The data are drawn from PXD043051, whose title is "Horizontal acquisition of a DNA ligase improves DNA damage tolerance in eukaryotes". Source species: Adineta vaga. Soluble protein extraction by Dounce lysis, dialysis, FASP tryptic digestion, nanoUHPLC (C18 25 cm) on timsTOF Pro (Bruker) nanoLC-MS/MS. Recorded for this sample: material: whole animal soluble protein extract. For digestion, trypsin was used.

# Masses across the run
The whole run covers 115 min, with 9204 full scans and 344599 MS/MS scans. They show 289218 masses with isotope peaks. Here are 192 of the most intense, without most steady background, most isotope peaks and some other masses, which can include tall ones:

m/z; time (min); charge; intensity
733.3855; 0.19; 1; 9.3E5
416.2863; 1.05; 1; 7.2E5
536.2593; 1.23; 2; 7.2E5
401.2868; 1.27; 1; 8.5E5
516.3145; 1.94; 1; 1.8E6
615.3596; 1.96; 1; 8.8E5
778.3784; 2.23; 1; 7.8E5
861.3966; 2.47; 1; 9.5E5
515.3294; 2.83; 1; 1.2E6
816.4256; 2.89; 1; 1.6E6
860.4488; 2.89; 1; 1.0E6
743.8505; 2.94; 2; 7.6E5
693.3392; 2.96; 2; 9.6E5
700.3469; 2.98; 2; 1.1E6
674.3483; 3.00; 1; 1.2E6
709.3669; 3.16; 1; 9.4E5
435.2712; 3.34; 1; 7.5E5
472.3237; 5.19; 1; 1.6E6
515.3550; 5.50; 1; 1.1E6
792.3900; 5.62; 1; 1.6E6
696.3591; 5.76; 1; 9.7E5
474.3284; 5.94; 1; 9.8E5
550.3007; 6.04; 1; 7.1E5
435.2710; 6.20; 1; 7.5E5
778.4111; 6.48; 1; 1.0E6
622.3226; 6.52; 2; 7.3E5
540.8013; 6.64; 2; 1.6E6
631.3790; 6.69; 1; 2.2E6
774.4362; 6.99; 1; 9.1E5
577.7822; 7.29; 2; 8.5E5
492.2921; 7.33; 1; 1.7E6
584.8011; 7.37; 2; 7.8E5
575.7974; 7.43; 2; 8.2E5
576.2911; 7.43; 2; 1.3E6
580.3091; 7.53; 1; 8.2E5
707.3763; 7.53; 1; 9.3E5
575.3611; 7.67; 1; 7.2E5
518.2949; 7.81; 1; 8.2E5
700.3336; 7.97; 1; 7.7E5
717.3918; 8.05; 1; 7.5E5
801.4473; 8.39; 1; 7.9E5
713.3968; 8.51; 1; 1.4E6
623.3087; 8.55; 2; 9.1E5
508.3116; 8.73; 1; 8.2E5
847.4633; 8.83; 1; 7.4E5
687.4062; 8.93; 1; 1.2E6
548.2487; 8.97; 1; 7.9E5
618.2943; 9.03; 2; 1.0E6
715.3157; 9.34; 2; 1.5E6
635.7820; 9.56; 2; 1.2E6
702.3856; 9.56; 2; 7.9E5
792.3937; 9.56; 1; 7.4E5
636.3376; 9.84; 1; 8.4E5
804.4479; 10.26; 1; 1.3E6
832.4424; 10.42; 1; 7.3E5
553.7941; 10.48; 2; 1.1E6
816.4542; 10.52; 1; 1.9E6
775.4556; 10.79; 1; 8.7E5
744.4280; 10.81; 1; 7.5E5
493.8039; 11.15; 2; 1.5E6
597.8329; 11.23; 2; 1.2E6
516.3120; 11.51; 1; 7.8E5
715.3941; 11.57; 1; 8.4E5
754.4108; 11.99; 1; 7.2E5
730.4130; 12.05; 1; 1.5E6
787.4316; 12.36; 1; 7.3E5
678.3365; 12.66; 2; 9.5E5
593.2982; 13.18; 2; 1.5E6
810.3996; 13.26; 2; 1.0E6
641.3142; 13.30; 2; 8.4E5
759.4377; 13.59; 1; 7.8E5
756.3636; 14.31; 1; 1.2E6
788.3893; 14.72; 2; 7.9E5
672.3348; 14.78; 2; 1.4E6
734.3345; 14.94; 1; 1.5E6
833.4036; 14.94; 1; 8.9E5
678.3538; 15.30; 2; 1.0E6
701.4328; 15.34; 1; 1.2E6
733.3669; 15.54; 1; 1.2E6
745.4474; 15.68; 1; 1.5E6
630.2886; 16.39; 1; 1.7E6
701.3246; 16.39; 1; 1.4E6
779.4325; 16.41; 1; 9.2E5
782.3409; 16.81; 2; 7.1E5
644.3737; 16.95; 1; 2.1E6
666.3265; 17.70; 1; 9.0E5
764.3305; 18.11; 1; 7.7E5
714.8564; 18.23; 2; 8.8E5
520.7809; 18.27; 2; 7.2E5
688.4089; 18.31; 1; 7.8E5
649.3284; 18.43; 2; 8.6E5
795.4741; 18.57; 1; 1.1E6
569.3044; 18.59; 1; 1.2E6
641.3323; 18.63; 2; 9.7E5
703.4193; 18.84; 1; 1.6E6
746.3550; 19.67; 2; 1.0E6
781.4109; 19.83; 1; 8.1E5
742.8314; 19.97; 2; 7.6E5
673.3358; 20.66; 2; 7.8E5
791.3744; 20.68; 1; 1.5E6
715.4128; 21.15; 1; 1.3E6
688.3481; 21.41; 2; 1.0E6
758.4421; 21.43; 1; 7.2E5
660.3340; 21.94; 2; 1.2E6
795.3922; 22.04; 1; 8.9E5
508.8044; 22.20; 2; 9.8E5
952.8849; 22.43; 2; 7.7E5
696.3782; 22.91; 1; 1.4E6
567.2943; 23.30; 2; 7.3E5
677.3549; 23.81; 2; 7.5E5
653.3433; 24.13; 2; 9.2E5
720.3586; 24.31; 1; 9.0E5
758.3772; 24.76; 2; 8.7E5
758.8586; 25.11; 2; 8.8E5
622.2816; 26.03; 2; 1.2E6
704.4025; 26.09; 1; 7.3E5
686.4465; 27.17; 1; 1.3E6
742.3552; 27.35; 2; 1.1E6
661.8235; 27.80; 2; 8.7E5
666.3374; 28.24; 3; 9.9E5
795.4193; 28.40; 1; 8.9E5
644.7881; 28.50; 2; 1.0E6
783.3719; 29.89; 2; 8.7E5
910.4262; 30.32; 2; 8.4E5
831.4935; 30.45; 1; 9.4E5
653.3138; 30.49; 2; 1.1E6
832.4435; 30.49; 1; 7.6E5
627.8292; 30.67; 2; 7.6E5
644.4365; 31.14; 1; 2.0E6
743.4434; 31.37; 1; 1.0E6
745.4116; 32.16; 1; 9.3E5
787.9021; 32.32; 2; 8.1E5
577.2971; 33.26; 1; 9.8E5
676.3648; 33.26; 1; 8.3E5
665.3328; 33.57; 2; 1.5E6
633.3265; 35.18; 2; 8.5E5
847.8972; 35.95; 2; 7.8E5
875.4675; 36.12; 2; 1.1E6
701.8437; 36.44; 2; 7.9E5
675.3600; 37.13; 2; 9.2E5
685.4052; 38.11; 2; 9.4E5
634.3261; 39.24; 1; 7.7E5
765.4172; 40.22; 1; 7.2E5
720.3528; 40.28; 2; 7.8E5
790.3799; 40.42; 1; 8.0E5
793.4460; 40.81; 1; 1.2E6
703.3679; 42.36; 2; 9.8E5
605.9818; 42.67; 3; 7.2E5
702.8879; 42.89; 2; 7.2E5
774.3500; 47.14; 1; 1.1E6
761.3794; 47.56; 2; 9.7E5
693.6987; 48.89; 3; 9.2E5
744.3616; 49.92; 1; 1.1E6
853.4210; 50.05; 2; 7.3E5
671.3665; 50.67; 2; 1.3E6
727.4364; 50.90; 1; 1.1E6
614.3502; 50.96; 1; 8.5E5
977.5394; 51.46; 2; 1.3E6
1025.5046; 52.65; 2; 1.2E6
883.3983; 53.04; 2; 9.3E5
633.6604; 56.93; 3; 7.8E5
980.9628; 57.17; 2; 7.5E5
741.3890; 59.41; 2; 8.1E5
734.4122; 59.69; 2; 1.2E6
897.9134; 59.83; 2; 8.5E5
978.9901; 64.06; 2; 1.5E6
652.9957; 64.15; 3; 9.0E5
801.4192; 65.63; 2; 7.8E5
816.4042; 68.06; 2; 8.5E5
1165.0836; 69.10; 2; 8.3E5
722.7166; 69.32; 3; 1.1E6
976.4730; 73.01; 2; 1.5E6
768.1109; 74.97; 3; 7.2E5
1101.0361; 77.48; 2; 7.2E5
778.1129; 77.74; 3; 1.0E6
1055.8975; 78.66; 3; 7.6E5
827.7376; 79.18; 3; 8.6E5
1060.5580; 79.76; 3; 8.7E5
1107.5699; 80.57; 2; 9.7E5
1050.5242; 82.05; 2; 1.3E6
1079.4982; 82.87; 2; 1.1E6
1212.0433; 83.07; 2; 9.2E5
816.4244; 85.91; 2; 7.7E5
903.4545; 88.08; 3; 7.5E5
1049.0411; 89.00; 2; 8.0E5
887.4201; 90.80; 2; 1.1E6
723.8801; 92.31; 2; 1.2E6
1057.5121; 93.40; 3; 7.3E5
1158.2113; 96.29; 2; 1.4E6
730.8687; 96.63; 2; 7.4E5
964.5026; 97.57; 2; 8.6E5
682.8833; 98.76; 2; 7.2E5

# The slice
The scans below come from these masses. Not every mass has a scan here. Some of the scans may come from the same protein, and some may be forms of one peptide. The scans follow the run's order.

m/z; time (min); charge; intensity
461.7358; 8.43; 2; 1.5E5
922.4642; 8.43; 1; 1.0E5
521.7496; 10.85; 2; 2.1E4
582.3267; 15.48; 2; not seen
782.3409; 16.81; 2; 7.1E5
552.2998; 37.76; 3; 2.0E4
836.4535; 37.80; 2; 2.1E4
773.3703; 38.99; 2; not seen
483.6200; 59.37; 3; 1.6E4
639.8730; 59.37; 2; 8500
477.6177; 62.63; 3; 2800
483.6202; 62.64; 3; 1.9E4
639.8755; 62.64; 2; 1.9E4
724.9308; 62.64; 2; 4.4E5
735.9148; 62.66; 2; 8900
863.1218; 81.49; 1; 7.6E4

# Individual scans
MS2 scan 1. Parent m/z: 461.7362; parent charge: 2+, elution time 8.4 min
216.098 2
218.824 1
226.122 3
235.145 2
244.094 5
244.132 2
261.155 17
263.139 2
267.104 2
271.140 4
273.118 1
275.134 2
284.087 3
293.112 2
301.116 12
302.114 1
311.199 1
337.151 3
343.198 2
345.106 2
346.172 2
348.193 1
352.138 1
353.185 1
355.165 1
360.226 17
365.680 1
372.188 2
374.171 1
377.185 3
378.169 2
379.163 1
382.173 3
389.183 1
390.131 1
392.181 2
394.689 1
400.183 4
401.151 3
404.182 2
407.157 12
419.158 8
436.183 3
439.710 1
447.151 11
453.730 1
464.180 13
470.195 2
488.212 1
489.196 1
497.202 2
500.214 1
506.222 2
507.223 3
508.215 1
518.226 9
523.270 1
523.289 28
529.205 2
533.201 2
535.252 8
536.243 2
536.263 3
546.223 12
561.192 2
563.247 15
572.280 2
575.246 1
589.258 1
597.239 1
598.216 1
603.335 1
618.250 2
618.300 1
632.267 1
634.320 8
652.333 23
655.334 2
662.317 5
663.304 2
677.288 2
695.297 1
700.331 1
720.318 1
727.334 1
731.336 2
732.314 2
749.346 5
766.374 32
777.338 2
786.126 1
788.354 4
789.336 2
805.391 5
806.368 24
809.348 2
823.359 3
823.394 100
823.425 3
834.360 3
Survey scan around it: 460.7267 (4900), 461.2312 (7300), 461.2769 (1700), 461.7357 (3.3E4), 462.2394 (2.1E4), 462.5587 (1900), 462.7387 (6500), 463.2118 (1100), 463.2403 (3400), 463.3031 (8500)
Matches:
1. VGNEYVNK | almost certain, 99%
Protein: Myosin heavy chain (EDS130_LOCUS17796, A0A814KYG7, Adineta ricciae)
What each peak is: 216.098 -> internal NE-CO, 235.145 -> internal YV-CO, 244.094 -> internal NE, 244.132 -> y2-NH3, 261.155 -> y2, 263.139 -> internal YV, 271.140 -> b3, 293.112 -> internal EY, 301.116 -> internal GNE, 343.198 -> y3-NH3, 360.226 -> y3, 372.188 -> a4, 374.171 -> internal EYV-H2O, 377.185 -> internal YVN, 382.173 -> b4-H2O, 392.181 -> internal EYV, 400.183 -> b4, 407.157 -> internal NEY, 464.180 -> internal GNEY, 506.222 -> internal NEYV, 523.289 -> y4, 535.252 -> a5, 546.223 -> b5-NH3, 563.247 -> b5, 634.320 -> y5-H2O, 652.333 -> y5, 662.317 -> b6, 749.346 -> y6-NH3, 766.374 -> y6, 805.391 -> y7-H2O, 806.368 -> y7-NH3, 823.394 -> y7

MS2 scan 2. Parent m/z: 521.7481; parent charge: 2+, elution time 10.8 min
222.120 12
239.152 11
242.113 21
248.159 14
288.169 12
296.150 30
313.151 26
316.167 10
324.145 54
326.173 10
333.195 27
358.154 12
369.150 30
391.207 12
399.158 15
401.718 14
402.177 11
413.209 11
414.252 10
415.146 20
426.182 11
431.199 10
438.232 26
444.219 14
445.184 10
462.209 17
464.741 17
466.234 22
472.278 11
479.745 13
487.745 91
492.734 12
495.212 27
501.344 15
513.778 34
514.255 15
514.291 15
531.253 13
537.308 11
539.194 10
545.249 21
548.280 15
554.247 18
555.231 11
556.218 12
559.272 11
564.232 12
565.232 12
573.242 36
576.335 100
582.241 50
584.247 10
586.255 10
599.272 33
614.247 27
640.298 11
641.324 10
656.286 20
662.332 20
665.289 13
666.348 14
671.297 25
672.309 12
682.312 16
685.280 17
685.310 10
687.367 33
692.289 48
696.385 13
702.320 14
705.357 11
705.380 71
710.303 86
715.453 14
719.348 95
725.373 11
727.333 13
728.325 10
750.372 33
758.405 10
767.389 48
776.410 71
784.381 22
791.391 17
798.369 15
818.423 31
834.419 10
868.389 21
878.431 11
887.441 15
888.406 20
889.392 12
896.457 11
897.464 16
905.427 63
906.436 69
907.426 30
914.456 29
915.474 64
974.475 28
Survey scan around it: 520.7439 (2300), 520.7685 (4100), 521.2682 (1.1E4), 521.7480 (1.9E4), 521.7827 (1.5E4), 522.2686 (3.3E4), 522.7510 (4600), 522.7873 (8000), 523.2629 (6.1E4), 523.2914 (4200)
Matches:
1. HWGNSQWK | almost certain, 99%
Protein: Myosin heavy chain (EDS130_LOCUS17796, A0A814KYG7, Adineta ricciae)
What each peak is: 296.150 -> a2, 316.167 -> y2-NH3, 324.145 -> b2, 333.195 -> y2, 402.177 -> internal SQW, 444.219 -> y3-NH3, 445.184 -> internal WGNS, 495.212 -> b4, 531.253 -> y4-NH3, 548.280 -> y4, 554.247 -> a5, 564.232 -> b5-H2O, 582.241 -> b5, 662.332 -> y5, 692.289 -> b6-H2O, 702.320 -> y6-NH3, 710.303 -> b6, 719.348 -> y6, 888.406 -> y7-NH3, 905.427 -> y7, 906.436 -> y7 13C

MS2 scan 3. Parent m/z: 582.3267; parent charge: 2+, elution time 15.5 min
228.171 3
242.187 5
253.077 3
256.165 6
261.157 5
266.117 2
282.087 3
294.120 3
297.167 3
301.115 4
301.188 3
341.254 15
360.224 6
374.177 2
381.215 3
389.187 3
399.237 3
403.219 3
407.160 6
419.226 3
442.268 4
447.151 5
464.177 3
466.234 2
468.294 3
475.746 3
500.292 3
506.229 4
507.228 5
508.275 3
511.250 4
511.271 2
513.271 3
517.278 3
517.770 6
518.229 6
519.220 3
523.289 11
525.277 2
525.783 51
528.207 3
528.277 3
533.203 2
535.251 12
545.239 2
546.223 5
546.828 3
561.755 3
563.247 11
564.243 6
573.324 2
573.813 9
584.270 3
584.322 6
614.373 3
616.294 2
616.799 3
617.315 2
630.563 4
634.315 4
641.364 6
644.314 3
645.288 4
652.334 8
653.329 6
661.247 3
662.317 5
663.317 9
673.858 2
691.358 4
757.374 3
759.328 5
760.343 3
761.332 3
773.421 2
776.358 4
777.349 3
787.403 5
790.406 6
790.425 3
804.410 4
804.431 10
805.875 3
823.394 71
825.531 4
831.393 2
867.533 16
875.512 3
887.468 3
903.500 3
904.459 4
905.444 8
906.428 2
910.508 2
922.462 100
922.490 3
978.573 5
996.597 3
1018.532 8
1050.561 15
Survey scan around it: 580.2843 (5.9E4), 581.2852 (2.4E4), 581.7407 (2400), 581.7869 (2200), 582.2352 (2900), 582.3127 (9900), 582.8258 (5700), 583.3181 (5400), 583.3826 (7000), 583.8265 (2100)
Against scan 1, this peptide measures about 241.18 Da heavier. Recurring here: scan 1's y2, y3, y4, y5 and y7. Moved by the same mass: scan 1's b4 to 641.364 (b6 here), b5 to 804.431 (b7 here), b6 to 903.500 (b8 here).
Matches:
1. IKVGNEYVNK | almost certain, 99%
Protein: Myosin heavy chain (EDS130_LOCUS17796, A0A814KYG7, Adineta ricciae)
What each peak is: 228.171 -> internal KV, 242.187 -> b2, 261.157 -> y2, 301.115 -> internal GNE, 341.254 -> b3, 360.224 -> y3, 399.237 -> internal KVGN, 407.160 -> internal NEY, 464.177 -> internal GNEY, 506.229 -> internal NEYV, 517.278 -> y9-NH3++, 523.289 -> y4, 525.783 -> y9++, 573.324 -> p-H2O++, 573.813 -> p-NH3++, 634.315 -> y5-H2O, 641.364 -> b6, 652.334 -> y5, 787.403 -> b7-NH3, 804.431 -> b7, 823.394 -> y7, 903.500 -> b8, 904.459 -> y8-H2O, 905.444 -> y8-NH3, 922.462 -> y8, 1050.561 -> y9

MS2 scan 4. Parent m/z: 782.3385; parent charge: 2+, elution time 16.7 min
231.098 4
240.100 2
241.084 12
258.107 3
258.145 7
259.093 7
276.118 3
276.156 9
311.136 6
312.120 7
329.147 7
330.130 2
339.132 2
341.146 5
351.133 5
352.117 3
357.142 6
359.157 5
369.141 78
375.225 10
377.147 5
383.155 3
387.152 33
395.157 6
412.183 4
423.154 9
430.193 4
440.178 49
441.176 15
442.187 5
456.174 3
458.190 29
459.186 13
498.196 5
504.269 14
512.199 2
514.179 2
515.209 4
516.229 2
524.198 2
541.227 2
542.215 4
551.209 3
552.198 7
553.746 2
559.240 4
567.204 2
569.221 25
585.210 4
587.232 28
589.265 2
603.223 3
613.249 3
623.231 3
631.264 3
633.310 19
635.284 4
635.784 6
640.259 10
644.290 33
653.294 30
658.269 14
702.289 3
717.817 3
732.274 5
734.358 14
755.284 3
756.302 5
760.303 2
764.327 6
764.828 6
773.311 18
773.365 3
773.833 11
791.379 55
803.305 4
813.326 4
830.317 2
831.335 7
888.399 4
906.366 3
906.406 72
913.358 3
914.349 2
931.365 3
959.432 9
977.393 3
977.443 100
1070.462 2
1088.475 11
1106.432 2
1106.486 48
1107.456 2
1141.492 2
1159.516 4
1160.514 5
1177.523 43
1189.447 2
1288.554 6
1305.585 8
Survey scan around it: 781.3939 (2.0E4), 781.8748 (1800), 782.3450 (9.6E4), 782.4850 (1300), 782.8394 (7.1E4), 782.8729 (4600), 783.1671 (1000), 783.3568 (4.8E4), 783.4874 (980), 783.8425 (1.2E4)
Matches:
1. EEQAEADGTEEVEK | almost certain, 98%
Protein: Myosin heavy chain (EDS130_LOCUS17796, A0A814KYG7, Adineta ricciae)
What each peak is: 231.098 -> a2, 240.100 -> internal EQ-H2O, 241.084 -> b2-H2O, 258.107 -> internal EQ, 258.145 -> y2-H2O, 259.093 -> b2, 276.156 -> y2, 311.136 -> internal EQA-H2O, 329.147 -> internal EQA, 359.157 -> a3, 369.141 -> b3-H2O, 375.225 -> y3, 387.152 -> b3, 430.193 -> a4, 440.178 -> b4-H2O, 458.190 -> b4, 504.269 -> y4, 553.746 -> y10++, 559.240 -> a5, 569.221 -> b5-H2O, 587.232 -> b5, 589.265 -> y11++, 633.310 -> y5, 640.259 -> b6-H2O, 644.290 -> y12-H2O++, 653.294 -> y12++, 658.269 -> b6, 717.817 -> y13++, 734.358 -> y6, 755.284 -> b7-H2O, 773.365 -> y7-H2O, 791.379 -> y7, 830.317 -> b8, 888.399 -> y8-H2O, 906.406 -> y8, 913.358 -> b9-H2O, 931.365 -> b9, 959.432 -> y9-H2O, 977.443 -> y9, 1088.475 -> y10-H2O, 1106.486 -> y10, 1159.516 -> y11-H2O, 1160.514 -> y11-H2O 13C, 1177.523 -> y11, 1189.447 -> b11, 1288.554 -> y12-NH3, 1305.585 -> y12

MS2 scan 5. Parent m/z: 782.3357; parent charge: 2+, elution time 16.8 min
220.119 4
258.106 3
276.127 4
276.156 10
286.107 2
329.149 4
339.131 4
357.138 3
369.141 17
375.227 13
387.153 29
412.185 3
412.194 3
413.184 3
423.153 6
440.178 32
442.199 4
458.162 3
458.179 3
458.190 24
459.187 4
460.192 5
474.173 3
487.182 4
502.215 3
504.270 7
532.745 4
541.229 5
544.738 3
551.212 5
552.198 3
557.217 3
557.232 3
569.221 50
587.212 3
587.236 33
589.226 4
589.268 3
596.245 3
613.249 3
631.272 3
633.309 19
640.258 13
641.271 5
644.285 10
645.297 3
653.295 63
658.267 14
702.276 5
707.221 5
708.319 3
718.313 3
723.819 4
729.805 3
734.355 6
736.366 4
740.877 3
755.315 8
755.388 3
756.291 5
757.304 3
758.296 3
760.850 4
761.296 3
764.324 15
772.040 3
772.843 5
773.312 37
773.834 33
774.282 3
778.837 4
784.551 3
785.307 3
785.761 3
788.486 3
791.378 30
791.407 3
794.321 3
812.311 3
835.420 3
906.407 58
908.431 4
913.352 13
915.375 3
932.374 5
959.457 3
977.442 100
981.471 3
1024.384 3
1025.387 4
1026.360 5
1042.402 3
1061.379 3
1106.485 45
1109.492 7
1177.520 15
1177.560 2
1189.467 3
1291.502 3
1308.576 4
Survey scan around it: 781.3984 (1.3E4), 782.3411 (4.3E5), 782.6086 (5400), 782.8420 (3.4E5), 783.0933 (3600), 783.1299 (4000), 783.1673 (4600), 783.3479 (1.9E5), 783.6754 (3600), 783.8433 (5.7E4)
The same precursor as scan 4 and at about the same time. Shared peaks include scan 4's y6, y7, y8, y9, y10, y11, y11++ and y12++.
Matches:
1. EEQAEADGTEEVEK | highly likely, 95%
Protein: Myosin heavy chain (EDS130_LOCUS17796, A0A814KYG7, Adineta ricciae)
What each peak is: 276.156 -> y2, 329.149 -> internal EQA, 369.141 -> b3-H2O, 375.227 -> y3, 387.153 -> b3, 440.178 -> b4-H2O, 458.190 -> b4, 504.270 -> y4, 544.738 -> y10-H2O++, 569.221 -> b5-H2O, 587.236 -> b5, 589.268 -> y11++, 633.309 -> y5, 640.258 -> b6-H2O, 644.285 -> y12-H2O++, 653.295 -> y12++, 658.267 -> b6, 734.355 -> y6, 773.834 -> p-NH3++, 791.378 -> y7, 812.311 -> b8-H2O, 906.407 -> y8, 913.352 -> b9-H2O, 977.442 -> y9, 1042.402 -> b10-H2O, 1106.485 -> y10, 1177.520 -> y11, 1189.467 -> b11

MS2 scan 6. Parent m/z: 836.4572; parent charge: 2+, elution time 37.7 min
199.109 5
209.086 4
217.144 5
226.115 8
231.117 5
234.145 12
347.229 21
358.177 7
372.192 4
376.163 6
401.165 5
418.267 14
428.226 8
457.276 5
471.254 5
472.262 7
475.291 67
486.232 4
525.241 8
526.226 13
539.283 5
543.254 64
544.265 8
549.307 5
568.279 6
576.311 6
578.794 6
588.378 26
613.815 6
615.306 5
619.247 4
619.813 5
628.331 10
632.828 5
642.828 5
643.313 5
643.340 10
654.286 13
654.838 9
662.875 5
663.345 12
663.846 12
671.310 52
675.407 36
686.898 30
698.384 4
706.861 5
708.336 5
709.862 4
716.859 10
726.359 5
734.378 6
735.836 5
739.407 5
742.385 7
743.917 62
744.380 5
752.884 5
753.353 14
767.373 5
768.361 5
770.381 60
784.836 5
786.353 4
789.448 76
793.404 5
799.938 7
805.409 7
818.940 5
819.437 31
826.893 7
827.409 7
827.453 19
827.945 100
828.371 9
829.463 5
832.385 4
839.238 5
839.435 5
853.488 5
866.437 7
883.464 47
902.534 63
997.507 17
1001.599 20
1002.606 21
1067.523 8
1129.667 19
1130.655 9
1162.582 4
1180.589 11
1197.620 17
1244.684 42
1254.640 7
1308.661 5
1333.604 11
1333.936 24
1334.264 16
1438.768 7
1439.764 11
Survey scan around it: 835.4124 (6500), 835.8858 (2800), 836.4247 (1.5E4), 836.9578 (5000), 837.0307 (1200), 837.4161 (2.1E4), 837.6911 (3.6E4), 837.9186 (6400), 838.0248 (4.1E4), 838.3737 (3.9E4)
Matches:
1. GQNKDQVINSIGALSK | about even, 50%
2. GQNKDQVLNSIGALSK | about even, 50%
Leucine and isoleucine cannot be told apart here.
Protein: Myosin heavy chain (EDS130_LOCUS17796, A0A814KYG7, Adineta ricciae)
What each peak is, taking the likeliest candidate: 234.145 -> y2, 347.229 -> y3, 418.267 -> y4, 428.226 -> b4, 457.276 -> y5-H2O, 471.254 -> internal KDQV, 475.291 -> y5, 486.232 -> internal QNKD, 525.241 -> b5-H2O, 526.226 -> b5-NH3, 543.254 -> b5, 588.378 -> y6, 643.313 -> a6, 654.286 -> b6-NH3, 654.838 -> b13-NH3++, 663.345 -> b13++, 663.846 -> b13++ 13C, 671.310 -> b6, 675.407 -> y7, 686.898 -> y13++, 742.385 -> a7, 743.917 -> y14++, 753.353 -> b7-NH3, 770.381 -> b7, 789.448 -> y8, 827.453 -> p-H2O++, 827.945 -> p-NH3++, 866.437 -> b8-NH3, 883.464 -> b8, 902.534 -> y9, 997.507 -> b9, 1001.599 -> y10, 1002.606 -> y10 13C, 1067.523 -> b10-NH3, 1129.667 -> y11, 1180.589 -> b11-NH3, 1197.620 -> b11, 1244.684 -> y12, 1254.640 -> b12, 1308.661 -> b13-NH3, 1438.768 -> b14, 1439.764 -> b14 13C

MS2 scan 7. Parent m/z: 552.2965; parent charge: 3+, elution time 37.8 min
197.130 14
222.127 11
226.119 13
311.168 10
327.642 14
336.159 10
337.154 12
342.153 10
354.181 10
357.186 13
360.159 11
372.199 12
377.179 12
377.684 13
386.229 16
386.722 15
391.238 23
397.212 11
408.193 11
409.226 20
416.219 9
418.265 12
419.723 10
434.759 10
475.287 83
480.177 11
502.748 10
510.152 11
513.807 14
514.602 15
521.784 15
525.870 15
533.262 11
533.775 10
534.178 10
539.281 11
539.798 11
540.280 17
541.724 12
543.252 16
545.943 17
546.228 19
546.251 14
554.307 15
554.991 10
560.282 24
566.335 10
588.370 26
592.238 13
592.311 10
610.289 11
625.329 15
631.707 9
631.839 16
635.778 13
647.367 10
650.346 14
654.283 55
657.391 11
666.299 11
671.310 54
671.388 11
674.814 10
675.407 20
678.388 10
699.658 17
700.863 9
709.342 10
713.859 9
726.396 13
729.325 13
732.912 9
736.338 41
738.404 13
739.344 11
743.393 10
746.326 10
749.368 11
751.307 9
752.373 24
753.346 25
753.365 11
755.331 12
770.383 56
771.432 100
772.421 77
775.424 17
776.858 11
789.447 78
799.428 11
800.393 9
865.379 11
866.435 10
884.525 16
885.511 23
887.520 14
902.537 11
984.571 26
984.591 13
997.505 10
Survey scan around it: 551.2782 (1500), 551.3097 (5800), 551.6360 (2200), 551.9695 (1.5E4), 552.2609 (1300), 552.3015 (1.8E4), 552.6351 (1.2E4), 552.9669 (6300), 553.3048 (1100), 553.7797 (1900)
Matches: unidentified

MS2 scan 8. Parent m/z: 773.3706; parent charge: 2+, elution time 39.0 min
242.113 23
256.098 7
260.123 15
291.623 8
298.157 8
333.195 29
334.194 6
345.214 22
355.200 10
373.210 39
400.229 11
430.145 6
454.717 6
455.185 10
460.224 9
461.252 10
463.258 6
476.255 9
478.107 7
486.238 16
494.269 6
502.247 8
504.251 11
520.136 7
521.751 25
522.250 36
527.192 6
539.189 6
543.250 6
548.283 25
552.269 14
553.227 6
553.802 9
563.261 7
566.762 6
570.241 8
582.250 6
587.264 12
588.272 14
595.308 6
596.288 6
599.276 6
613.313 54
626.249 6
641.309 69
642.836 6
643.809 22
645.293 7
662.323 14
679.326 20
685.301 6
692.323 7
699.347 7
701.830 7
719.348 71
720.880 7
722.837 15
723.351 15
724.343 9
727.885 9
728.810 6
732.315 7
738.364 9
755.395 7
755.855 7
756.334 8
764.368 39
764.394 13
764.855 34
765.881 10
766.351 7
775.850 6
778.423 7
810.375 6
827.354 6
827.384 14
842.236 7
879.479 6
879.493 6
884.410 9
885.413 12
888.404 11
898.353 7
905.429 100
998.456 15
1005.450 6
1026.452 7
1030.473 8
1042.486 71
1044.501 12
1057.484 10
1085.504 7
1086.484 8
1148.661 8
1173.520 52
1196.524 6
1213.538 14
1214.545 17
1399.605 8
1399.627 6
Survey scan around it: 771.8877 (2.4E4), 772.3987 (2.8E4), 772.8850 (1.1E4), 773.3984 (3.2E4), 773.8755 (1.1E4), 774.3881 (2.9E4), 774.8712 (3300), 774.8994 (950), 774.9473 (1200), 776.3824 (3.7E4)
Relative to scan 2, the neutral mass is about 503.24 Da heavier. Shared peaks include scan 2's y2, y4, y5, y6 and y7. Shifted by that mass: scan 2's b2 to 827.384 (b7 here), b4 to 998.456 (b9 here), b5 to 1085.504 (b10 here), b6 to 1213.538 (b11 here).
Matches:
1. TSAIMHWGNSQWK | almost certain, 99%
Protein: Myosin heavy chain (EDS130_LOCUS17796, A0A814KYG7, Adineta ricciae)
What each peak is: 242.113 -> b3-H2O, 260.123 -> b3, 333.195 -> y2, 345.214 -> a4, 355.200 -> b4-H2O, 373.210 -> b4, 455.185 -> internal MHW, 461.252 -> y3, 476.255 -> a5, 486.238 -> b5-H2O, 504.251 -> b5, 521.751 -> y8++, 543.250 -> b10++, 548.283 -> y4, 587.264 -> y9++, 613.313 -> a6, 641.309 -> b6, 643.809 -> y10++, 645.293 -> y5-NH3, 662.323 -> y5, 679.326 -> y11++, 719.348 -> y6, 722.837 -> y12++, 764.368 -> p-H2O++, 764.855 -> p-NH3++, 827.384 -> b7, 884.410 -> b8, 888.404 -> y7-NH3, 905.429 -> y7, 998.456 -> b9, 1042.486 -> y8, 1057.484 -> a10, 1085.504 -> b10, 1173.520 -> y9, 1196.524 -> b11-NH3, 1213.538 -> b11, 1214.545 -> b11 13C, 1399.627 -> b12

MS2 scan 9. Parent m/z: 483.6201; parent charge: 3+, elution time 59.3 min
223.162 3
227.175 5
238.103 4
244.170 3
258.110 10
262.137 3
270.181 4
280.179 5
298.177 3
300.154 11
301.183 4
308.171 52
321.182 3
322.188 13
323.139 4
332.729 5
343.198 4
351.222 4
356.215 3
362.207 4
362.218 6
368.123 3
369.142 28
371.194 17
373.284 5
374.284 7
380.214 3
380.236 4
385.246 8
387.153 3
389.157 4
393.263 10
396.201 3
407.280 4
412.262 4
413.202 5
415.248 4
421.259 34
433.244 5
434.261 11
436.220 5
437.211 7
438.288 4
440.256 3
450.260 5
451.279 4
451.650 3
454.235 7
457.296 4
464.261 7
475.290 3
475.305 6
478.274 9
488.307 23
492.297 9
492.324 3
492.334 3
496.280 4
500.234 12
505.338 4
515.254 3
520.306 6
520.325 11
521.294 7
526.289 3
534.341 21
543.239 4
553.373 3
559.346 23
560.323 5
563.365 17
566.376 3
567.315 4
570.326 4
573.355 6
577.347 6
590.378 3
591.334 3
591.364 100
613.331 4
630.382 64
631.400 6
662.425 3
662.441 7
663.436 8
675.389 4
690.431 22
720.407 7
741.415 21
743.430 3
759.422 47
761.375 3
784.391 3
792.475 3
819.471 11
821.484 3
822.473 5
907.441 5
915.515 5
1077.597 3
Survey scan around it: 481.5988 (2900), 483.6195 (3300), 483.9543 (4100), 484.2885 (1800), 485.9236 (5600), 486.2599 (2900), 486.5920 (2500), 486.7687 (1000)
Matches:
1. VAHLLGVEAADLLK | about even, 50%
2. VAHLLGVEAADLIK | about even, 50%
Leucine and isoleucine cannot be told apart here.
Protein: Myosin heavy chain (EDS130_LOCUS17796, A0A814KYG7, Adineta ricciae)
What each peak is, taking the likeliest candidate: 227.175 -> internal LL, 258.110 -> internal AAD, 270.181 -> internal LGV, 280.179 -> y5++, 300.154 -> internal VEA, 308.171 -> b3, 322.188 -> internal AHL, 371.194 -> internal VEAA, 373.284 -> y3, 380.214 -> y7++, 387.153 -> internal EAAD, 393.263 -> a4, 421.259 -> b4, 488.307 -> y4, 534.341 -> b5, 559.346 -> y5, 563.365 -> a6, 573.355 -> b6-H2O, 591.364 -> b6, 630.382 -> y6, 675.389 -> y13++, 690.431 -> b7, 741.415 -> y7-H2O, 759.422 -> y7, 819.471 -> b8, 915.515 -> y9

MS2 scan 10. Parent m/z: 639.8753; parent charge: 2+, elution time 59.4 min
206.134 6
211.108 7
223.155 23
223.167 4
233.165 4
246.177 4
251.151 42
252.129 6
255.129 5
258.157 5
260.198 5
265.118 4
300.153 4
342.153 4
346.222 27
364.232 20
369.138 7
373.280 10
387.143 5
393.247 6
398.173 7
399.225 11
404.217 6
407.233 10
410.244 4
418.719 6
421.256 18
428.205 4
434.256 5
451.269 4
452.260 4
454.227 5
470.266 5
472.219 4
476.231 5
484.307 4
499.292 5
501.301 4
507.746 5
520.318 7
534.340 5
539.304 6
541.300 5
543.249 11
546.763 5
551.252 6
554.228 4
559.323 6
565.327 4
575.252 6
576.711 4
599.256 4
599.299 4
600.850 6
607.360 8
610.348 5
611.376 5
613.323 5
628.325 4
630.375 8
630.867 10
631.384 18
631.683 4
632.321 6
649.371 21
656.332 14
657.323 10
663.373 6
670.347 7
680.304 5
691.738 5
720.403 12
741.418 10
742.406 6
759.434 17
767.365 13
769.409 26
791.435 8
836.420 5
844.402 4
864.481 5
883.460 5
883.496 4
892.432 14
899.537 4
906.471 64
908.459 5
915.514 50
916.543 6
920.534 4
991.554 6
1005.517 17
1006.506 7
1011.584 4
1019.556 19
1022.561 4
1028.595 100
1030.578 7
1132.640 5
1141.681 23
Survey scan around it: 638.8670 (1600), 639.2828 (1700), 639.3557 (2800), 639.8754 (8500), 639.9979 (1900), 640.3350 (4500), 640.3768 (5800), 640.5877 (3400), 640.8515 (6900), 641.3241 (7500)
Matches:
1. HLLGVEAADLLK | about even, 50%
2. HLLGVEAADLIK | about even, 50%
Leucine and isoleucine cannot be told apart here.
Protein: Myosin heavy chain (EDS130_LOCUS17796, A0A814KYG7, Adineta ricciae)
What each peak is, taking the likeliest candidate: 223.155 -> a2, 251.151 -> b2, 260.198 -> y2, 300.153 -> internal VEA, 346.222 -> b3-H2O, 364.232 -> b3, 373.280 -> y3, 399.225 -> internal LGVE, 421.256 -> b4, 520.318 -> b5, 630.375 -> y6, 630.867 -> p-H2O++, 649.371 -> b6, 720.403 -> b7, 741.418 -> y7-H2O, 742.406 -> y7-NH3, 759.434 -> y7, 791.435 -> b8, 906.471 -> b9, 915.514 -> y9, 991.554 -> a10, 1011.584 -> y10-NH3, 1019.556 -> b10, 1028.595 -> y10, 1132.640 -> b11, 1141.681 -> y11

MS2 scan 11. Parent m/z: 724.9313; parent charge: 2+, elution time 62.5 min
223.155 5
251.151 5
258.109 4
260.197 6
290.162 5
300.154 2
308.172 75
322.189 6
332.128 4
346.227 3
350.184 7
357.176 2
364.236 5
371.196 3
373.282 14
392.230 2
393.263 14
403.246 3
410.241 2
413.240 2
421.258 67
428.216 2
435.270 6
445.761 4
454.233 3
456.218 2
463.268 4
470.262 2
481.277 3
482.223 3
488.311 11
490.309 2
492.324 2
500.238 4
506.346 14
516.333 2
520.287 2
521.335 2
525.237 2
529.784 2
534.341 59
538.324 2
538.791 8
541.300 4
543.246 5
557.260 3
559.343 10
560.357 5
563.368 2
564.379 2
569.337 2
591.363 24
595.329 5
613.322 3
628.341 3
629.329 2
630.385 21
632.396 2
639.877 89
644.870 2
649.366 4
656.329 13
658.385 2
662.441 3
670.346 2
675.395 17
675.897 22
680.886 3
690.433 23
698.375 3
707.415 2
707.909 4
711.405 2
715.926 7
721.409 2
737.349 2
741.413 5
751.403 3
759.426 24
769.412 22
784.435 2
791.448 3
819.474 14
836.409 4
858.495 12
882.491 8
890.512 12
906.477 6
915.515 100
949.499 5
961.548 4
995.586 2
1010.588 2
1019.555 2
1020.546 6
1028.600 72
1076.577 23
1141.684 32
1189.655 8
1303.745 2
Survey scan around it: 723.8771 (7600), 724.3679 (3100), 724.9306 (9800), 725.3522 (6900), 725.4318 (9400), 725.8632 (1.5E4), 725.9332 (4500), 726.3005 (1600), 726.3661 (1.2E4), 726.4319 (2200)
Matches:
1. VAHLLGVEAADLLK | about even, 50%
2. VAHLLGVEAADLIK | about even, 50%
Leucine and isoleucine cannot be told apart here.
Protein: Myosin heavy chain (EDS130_LOCUS17796, A0A814KYG7, Adineta ricciae)
What each peak is, taking the likeliest candidate: 223.155 -> internal HL-CO, 251.151 -> internal HL, 258.109 -> internal AAD, 260.197 -> y2, 290.162 -> b3-H2O, 300.154 -> internal VEA, 308.172 -> b3, 322.189 -> internal AHL, 357.176 -> internal GVEA, 364.236 -> internal HLL, 371.196 -> internal VEAA, 373.282 -> y3, 393.263 -> a4, 403.246 -> b4-H2O, 410.241 -> b8++, 413.240 -> internal ADLL, 421.258 -> b4, 435.270 -> internal AHLL, 445.761 -> b9++, 481.277 -> b10++, 488.311 -> y4, 506.346 -> a5, 516.333 -> b5-H2O, 529.784 -> b11-H2O++, 534.341 -> b5, 538.791 -> b11++, 559.343 -> y5, 563.368 -> a6, 591.363 -> b6, 595.329 -> b12++, 630.385 -> y6, 639.877 -> y12++, 675.395 -> y13++, 675.897 -> y13++ 13C, 690.433 -> b7, 715.926 -> p-H2O++, 741.413 -> y7-H2O, 759.426 -> y7, 819.474 -> b8, 858.495 -> y8, 890.512 -> b9, 915.515 -> y9, 961.548 -> b10, 1010.588 -> y10-H2O, 1028.600 -> y10, 1076.577 -> b11, 1141.684 -> y11, 1189.655 -> b12

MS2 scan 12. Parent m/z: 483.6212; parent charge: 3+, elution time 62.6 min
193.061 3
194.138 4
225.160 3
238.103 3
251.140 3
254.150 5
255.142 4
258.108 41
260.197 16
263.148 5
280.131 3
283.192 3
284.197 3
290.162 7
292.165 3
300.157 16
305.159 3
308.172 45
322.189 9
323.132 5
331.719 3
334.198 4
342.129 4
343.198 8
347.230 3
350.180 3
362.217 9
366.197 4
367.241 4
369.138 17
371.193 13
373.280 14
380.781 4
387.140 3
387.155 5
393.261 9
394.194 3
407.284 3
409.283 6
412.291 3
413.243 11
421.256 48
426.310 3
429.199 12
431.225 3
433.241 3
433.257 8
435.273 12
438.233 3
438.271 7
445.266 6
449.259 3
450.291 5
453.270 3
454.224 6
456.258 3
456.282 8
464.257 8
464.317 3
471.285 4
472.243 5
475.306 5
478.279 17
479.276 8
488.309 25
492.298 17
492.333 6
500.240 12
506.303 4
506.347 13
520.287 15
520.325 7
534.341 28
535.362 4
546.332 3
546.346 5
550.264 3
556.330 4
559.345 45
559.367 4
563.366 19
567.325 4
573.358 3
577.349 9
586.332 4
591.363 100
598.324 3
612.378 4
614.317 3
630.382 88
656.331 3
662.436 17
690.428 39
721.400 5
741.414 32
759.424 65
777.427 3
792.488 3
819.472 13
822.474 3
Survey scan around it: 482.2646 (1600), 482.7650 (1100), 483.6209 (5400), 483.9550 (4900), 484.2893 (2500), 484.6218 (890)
Matches:
1. VAHLLGVEAADLLK | about even, 50%
2. VAHLLGVEAADLIK | about even, 50%
Leucine and isoleucine cannot be told apart here.
Protein: Myosin heavy chain (EDS130_LOCUS17796, A0A814KYG7, Adineta ricciae)
What each peak is, taking the likeliest candidate: 258.108 -> internal AAD, 260.197 -> y2, 284.197 -> internal LLG, 290.162 -> b3-H2O, 300.157 -> internal VEA, 308.172 -> b3, 322.189 -> internal AHL, 371.193 -> internal VEAA, 373.280 -> y3, 393.261 -> a4, 413.243 -> internal ADLL, 421.256 -> b4, 435.273 -> internal AHLL, 449.259 -> y9-H2O++, 471.285 -> y4-NH3, 488.309 -> y4, 506.347 -> a5, 534.341 -> b5, 559.345 -> y5, 563.366 -> a6, 586.332 -> b12-H2O++, 591.363 -> b6, 612.378 -> y6-H2O, 630.382 -> y6, 662.436 -> a7, 690.428 -> b7, 741.414 -> y7-H2O, 759.424 -> y7, 819.472 -> b8

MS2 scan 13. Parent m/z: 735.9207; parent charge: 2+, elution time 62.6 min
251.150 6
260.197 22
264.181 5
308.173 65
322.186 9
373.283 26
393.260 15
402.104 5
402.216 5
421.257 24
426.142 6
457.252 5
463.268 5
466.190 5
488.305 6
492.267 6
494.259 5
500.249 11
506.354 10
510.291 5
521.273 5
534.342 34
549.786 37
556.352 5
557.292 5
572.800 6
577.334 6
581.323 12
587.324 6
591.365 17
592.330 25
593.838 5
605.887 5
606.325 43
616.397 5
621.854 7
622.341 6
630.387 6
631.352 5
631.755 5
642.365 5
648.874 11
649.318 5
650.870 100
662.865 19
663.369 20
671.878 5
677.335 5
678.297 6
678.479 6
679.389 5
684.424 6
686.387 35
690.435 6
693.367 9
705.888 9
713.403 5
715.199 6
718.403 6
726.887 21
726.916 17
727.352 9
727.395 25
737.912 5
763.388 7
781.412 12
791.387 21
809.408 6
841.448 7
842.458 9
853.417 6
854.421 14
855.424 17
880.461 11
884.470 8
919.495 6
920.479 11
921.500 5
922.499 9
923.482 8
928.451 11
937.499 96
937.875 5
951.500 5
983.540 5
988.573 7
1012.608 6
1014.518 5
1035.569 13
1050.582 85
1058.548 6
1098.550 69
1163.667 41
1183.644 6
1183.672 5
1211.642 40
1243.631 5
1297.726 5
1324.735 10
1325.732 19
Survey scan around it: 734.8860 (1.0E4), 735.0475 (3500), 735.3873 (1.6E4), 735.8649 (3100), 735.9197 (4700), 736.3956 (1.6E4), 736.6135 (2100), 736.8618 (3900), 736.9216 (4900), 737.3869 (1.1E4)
Matches:
1. VAHLLGVEAADLLK and a sodium ion in place of a proton (+21.982 Da), position not fixed by the fragments | about even, 45%
2. VAHLLGVEAADLIK, carrying a sodium ion in place of a proton (+21.982 Da) at an undetermined site | about even, 45%
Leucine and isoleucine cannot be told apart here.
Protein: Myosin heavy chain (EDS130_LOCUS17796, A0A814KYG7, Adineta ricciae)
What each peak is, taking the likeliest candidate: 251.150 -> internal HL, 260.197 -> y2, 308.173 -> b3, 322.186 -> internal AHL, 373.283 -> y3, 393.260 -> a4, 421.257 -> b4, 488.305 -> y4, 492.267 -> b10++, 534.342 -> b5, 549.786 -> b11++, 591.365 -> b6, 606.325 -> b12++, 630.387 -> y6, 650.870 -> y12++, 662.865 -> b13++, 663.369 -> b13++ 13C, 686.387 -> y13++, 690.435 -> b7, 726.916 -> p-H2O++, 727.395 -> p-NH3++, 763.388 -> y7-H2O, 781.412 -> y7, 841.448 -> b8, 880.461 -> y8, 919.495 -> y9-H2O, 920.479 -> y9-NH3, 937.499 -> y9, 983.540 -> b10, 1050.582 -> y10, 1098.550 -> b11, 1163.667 -> y11, 1183.644 -> a12, 1211.642 -> b12, 1324.735 -> b13

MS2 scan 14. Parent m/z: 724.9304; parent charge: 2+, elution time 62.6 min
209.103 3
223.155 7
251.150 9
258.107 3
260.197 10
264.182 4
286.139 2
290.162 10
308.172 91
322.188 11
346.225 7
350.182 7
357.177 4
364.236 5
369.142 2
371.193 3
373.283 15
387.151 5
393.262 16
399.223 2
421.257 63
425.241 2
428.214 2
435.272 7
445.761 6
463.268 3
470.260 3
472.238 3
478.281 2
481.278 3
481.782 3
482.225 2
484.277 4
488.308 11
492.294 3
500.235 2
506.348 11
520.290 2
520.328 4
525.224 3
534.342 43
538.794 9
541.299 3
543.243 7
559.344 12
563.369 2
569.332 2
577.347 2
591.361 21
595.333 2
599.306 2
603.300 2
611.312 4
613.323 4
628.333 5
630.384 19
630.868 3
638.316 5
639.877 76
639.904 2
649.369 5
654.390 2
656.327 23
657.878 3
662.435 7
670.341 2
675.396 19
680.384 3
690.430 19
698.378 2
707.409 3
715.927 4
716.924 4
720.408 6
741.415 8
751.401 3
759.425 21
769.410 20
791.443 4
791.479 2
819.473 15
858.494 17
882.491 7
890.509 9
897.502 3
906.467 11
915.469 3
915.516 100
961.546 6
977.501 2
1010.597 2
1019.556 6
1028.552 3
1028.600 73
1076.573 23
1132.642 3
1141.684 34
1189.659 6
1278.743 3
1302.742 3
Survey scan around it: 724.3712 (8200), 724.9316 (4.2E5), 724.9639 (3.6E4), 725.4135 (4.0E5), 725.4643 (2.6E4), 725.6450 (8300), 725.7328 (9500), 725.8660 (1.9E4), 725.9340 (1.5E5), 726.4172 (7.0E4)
Matches:
1. VAHLLGVEAADLLK | about even, 50%
2. VAHLLGVEAADLIK | about even, 50%
Leucine and isoleucine cannot be told apart here.
Protein: Myosin heavy chain (EDS130_LOCUS17796, A0A814KYG7, Adineta ricciae)
What each peak is, taking the likeliest candidate: 209.103 -> internal AH, 223.155 -> internal HL-CO, 251.150 -> internal HL, 258.107 -> internal AAD, 260.197 -> y2, 286.139 -> internal GVE, 290.162 -> b3-H2O, 308.172 -> b3, 322.188 -> internal AHL, 357.177 -> internal GVEA, 364.236 -> internal HLL, 371.193 -> internal VEAA, 373.283 -> y3, 387.151 -> internal EAAD, 393.262 -> a4, 399.223 -> internal LGVE, 421.257 -> b4, 435.272 -> internal AHLL, 445.761 -> b9++, 481.278 -> b10++, 481.782 -> b10++ 13C, 488.308 -> y4, 506.348 -> a5, 534.342 -> b5, 538.794 -> b11++, 559.344 -> y5, 563.369 -> a6, 591.361 -> b6, 595.333 -> b12++, 630.384 -> y6, 630.868 -> y12-H2O++, 639.877 -> y12++, 662.435 -> a7, 675.396 -> y13++, 690.430 -> b7, 715.927 -> p-H2O++, 741.415 -> y7-H2O, 759.425 -> y7, 791.479 -> a8, 819.473 -> b8, 858.494 -> y8, 890.509 -> b9, 897.502 -> y9-H2O, 915.516 -> y9, 961.546 -> b10, 1010.597 -> y10-H2O, 1028.600 -> y10, 1076.573 -> b11, 1141.684 -> y11, 1189.659 -> b12, 1278.743 -> y12, 1302.742 -> b13

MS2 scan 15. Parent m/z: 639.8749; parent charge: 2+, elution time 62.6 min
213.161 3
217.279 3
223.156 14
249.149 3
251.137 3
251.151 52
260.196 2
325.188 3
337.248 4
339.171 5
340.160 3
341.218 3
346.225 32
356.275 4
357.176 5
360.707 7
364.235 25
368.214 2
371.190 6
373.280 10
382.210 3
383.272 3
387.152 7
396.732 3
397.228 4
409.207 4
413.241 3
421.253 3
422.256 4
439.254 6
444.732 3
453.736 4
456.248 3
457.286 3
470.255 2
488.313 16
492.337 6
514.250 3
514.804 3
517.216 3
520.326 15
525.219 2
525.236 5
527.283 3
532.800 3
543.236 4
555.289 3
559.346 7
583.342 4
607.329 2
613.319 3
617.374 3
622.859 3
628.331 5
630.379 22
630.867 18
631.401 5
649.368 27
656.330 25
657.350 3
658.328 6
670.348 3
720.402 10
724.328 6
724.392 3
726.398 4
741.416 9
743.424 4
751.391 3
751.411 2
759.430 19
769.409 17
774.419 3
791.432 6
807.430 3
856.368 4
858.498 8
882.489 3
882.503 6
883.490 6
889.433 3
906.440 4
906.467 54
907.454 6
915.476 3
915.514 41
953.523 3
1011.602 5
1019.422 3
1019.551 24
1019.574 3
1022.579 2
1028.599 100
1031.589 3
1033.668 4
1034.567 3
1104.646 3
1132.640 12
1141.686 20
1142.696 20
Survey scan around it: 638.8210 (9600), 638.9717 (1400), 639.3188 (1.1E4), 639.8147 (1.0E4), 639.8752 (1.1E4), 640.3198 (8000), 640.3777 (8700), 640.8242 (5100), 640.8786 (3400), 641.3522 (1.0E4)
Matches:
1. HLLGVEAADLLK | about even, 50%
2. HLLGVEAADLIK | about even, 50%
Leucine and isoleucine cannot be told apart here.
Protein: Myosin heavy chain (EDS130_LOCUS17796, A0A814KYG7, Adineta ricciae)
What each peak is, taking the likeliest candidate: 223.156 -> a2, 251.151 -> b2, 260.196 -> y2, 325.188 -> b6++, 346.225 -> b3-H2O, 357.176 -> internal GVEA, 360.707 -> b7++, 364.235 -> b3, 371.190 -> internal VEAA, 373.280 -> y3, 387.152 -> internal EAAD, 413.241 -> internal ADLL, 421.253 -> b4, 444.732 -> b9-H2O++, 453.736 -> b9++, 488.313 -> y4, 514.804 -> y10++, 520.326 -> b5, 559.346 -> y5, 630.379 -> y6, 630.867 -> p-H2O++, 649.368 -> b6, 720.402 -> b7, 741.416 -> y7-H2O, 759.430 -> y7, 791.432 -> b8, 858.498 -> y8, 906.467 -> b9, 915.514 -> y9, 1019.551 -> b10, 1028.599 -> y10, 1104.646 -> a11, 1132.640 -> b11, 1141.686 -> y11, 1142.696 -> y11 13C

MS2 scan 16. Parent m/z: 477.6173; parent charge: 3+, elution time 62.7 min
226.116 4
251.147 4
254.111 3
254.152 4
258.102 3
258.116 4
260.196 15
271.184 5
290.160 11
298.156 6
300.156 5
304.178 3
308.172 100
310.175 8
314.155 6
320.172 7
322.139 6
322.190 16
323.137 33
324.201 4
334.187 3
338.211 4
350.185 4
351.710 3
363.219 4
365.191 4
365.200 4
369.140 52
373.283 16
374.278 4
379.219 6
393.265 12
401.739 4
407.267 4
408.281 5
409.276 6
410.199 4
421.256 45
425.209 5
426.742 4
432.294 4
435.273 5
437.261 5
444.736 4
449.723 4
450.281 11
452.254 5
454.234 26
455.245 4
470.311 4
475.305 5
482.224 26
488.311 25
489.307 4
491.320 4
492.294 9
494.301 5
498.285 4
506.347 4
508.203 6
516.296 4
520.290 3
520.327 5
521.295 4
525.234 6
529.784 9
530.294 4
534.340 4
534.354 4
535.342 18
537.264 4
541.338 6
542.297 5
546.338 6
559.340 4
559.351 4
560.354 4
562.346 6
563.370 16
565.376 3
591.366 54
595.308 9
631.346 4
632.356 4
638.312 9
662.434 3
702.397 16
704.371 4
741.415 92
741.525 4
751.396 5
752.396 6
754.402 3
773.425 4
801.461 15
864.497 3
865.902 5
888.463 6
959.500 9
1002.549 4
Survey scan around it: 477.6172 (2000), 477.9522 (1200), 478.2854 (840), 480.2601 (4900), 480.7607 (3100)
Matches:
1. VAHLLGVE(-h2o)AADLLK | about even, 45%
2. VAHLLGVE(-h2o)AADLIK | about even, 45%
Leucine and isoleucine cannot be told apart here.
Protein: Myosin heavy chain (EDS130_LOCUS17796, A0A814KYG7, Adineta ricciae)
What each peak is, taking the likeliest candidate: 260.196 -> y2, 290.160 -> b3-H2O, 300.156 -> internal ADL, 308.172 -> b3, 322.190 -> internal AHL, 369.140 -> internal E(-h2o)AAD, 373.283 -> y3, 393.265 -> a4, 421.256 -> b4, 435.273 -> internal AHLL, 488.311 -> y4, 506.347 -> a5, 529.784 -> b11++, 534.340 -> b5, 541.338 -> y5-H2O, 559.340 -> y5, 562.346 -> y11++, 563.370 -> a6, 591.366 -> b6, 741.415 -> y7, 801.461 -> b8

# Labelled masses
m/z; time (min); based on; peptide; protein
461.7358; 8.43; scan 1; VGNEYVNK; Myosin heavy chain (A0A814KYG7)
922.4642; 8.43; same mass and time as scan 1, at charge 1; VGNEYVNK; Myosin heavy chain (A0A814KYG7)
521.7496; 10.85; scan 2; HWGNSQWK; Myosin heavy chain (A0A814KYG7)
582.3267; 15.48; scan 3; IKVGNEYVNK; Myosin heavy chain (A0A814KYG7)
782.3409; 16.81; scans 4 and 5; EEQAEADGTEEVEK; Myosin heavy chain (A0A814KYG7)
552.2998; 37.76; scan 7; unlabelled; -
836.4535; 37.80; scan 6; GQNKDQVINSIGALSK (I or L uncertain); Myosin heavy chain (A0A814KYG7)
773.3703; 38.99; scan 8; TSAIMHWGNSQWK; Myosin heavy chain (A0A814KYG7)
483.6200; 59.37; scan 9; VAHLLGVEAADLLK (I or L uncertain); Myosin heavy chain (A0A814KYG7)
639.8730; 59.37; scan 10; HLLGVEAADLLK (I or L uncertain); Myosin heavy chain (A0A814KYG7)
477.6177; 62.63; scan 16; VAHLLGVE(-h2o)AADLLK (I or L uncertain); Myosin heavy chain (A0A814KYG7)
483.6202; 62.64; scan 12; VAHLLGVEAADLLK (I or L uncertain); Myosin heavy chain (A0A814KYG7)
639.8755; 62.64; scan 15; HLLGVEAADLLK (I or L uncertain); Myosin heavy chain (A0A814KYG7)
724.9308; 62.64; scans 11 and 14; VAHLLGVEAADLLK (I or L uncertain); Myosin heavy chain (A0A814KYG7)
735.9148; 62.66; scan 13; VAHLLGVEAADLLK with a sodium ion in place of a proton (+21.982 Da); the site is not settled (I or L uncertain); Myosin heavy chain (A0A814KYG7)
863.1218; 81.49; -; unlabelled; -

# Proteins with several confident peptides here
- Scans 1, 2, 3, 4, 5, 6, 8, 9, 10, 11, 12, 13, 14, 15 and 16: 8 peptides of Myosin heavy chain (EDS130_LOCUS17796, A0A814KYG7, Adineta ricciae). These scans cover residues 360-372, 377-404 and 411-436 of its 2309 residues.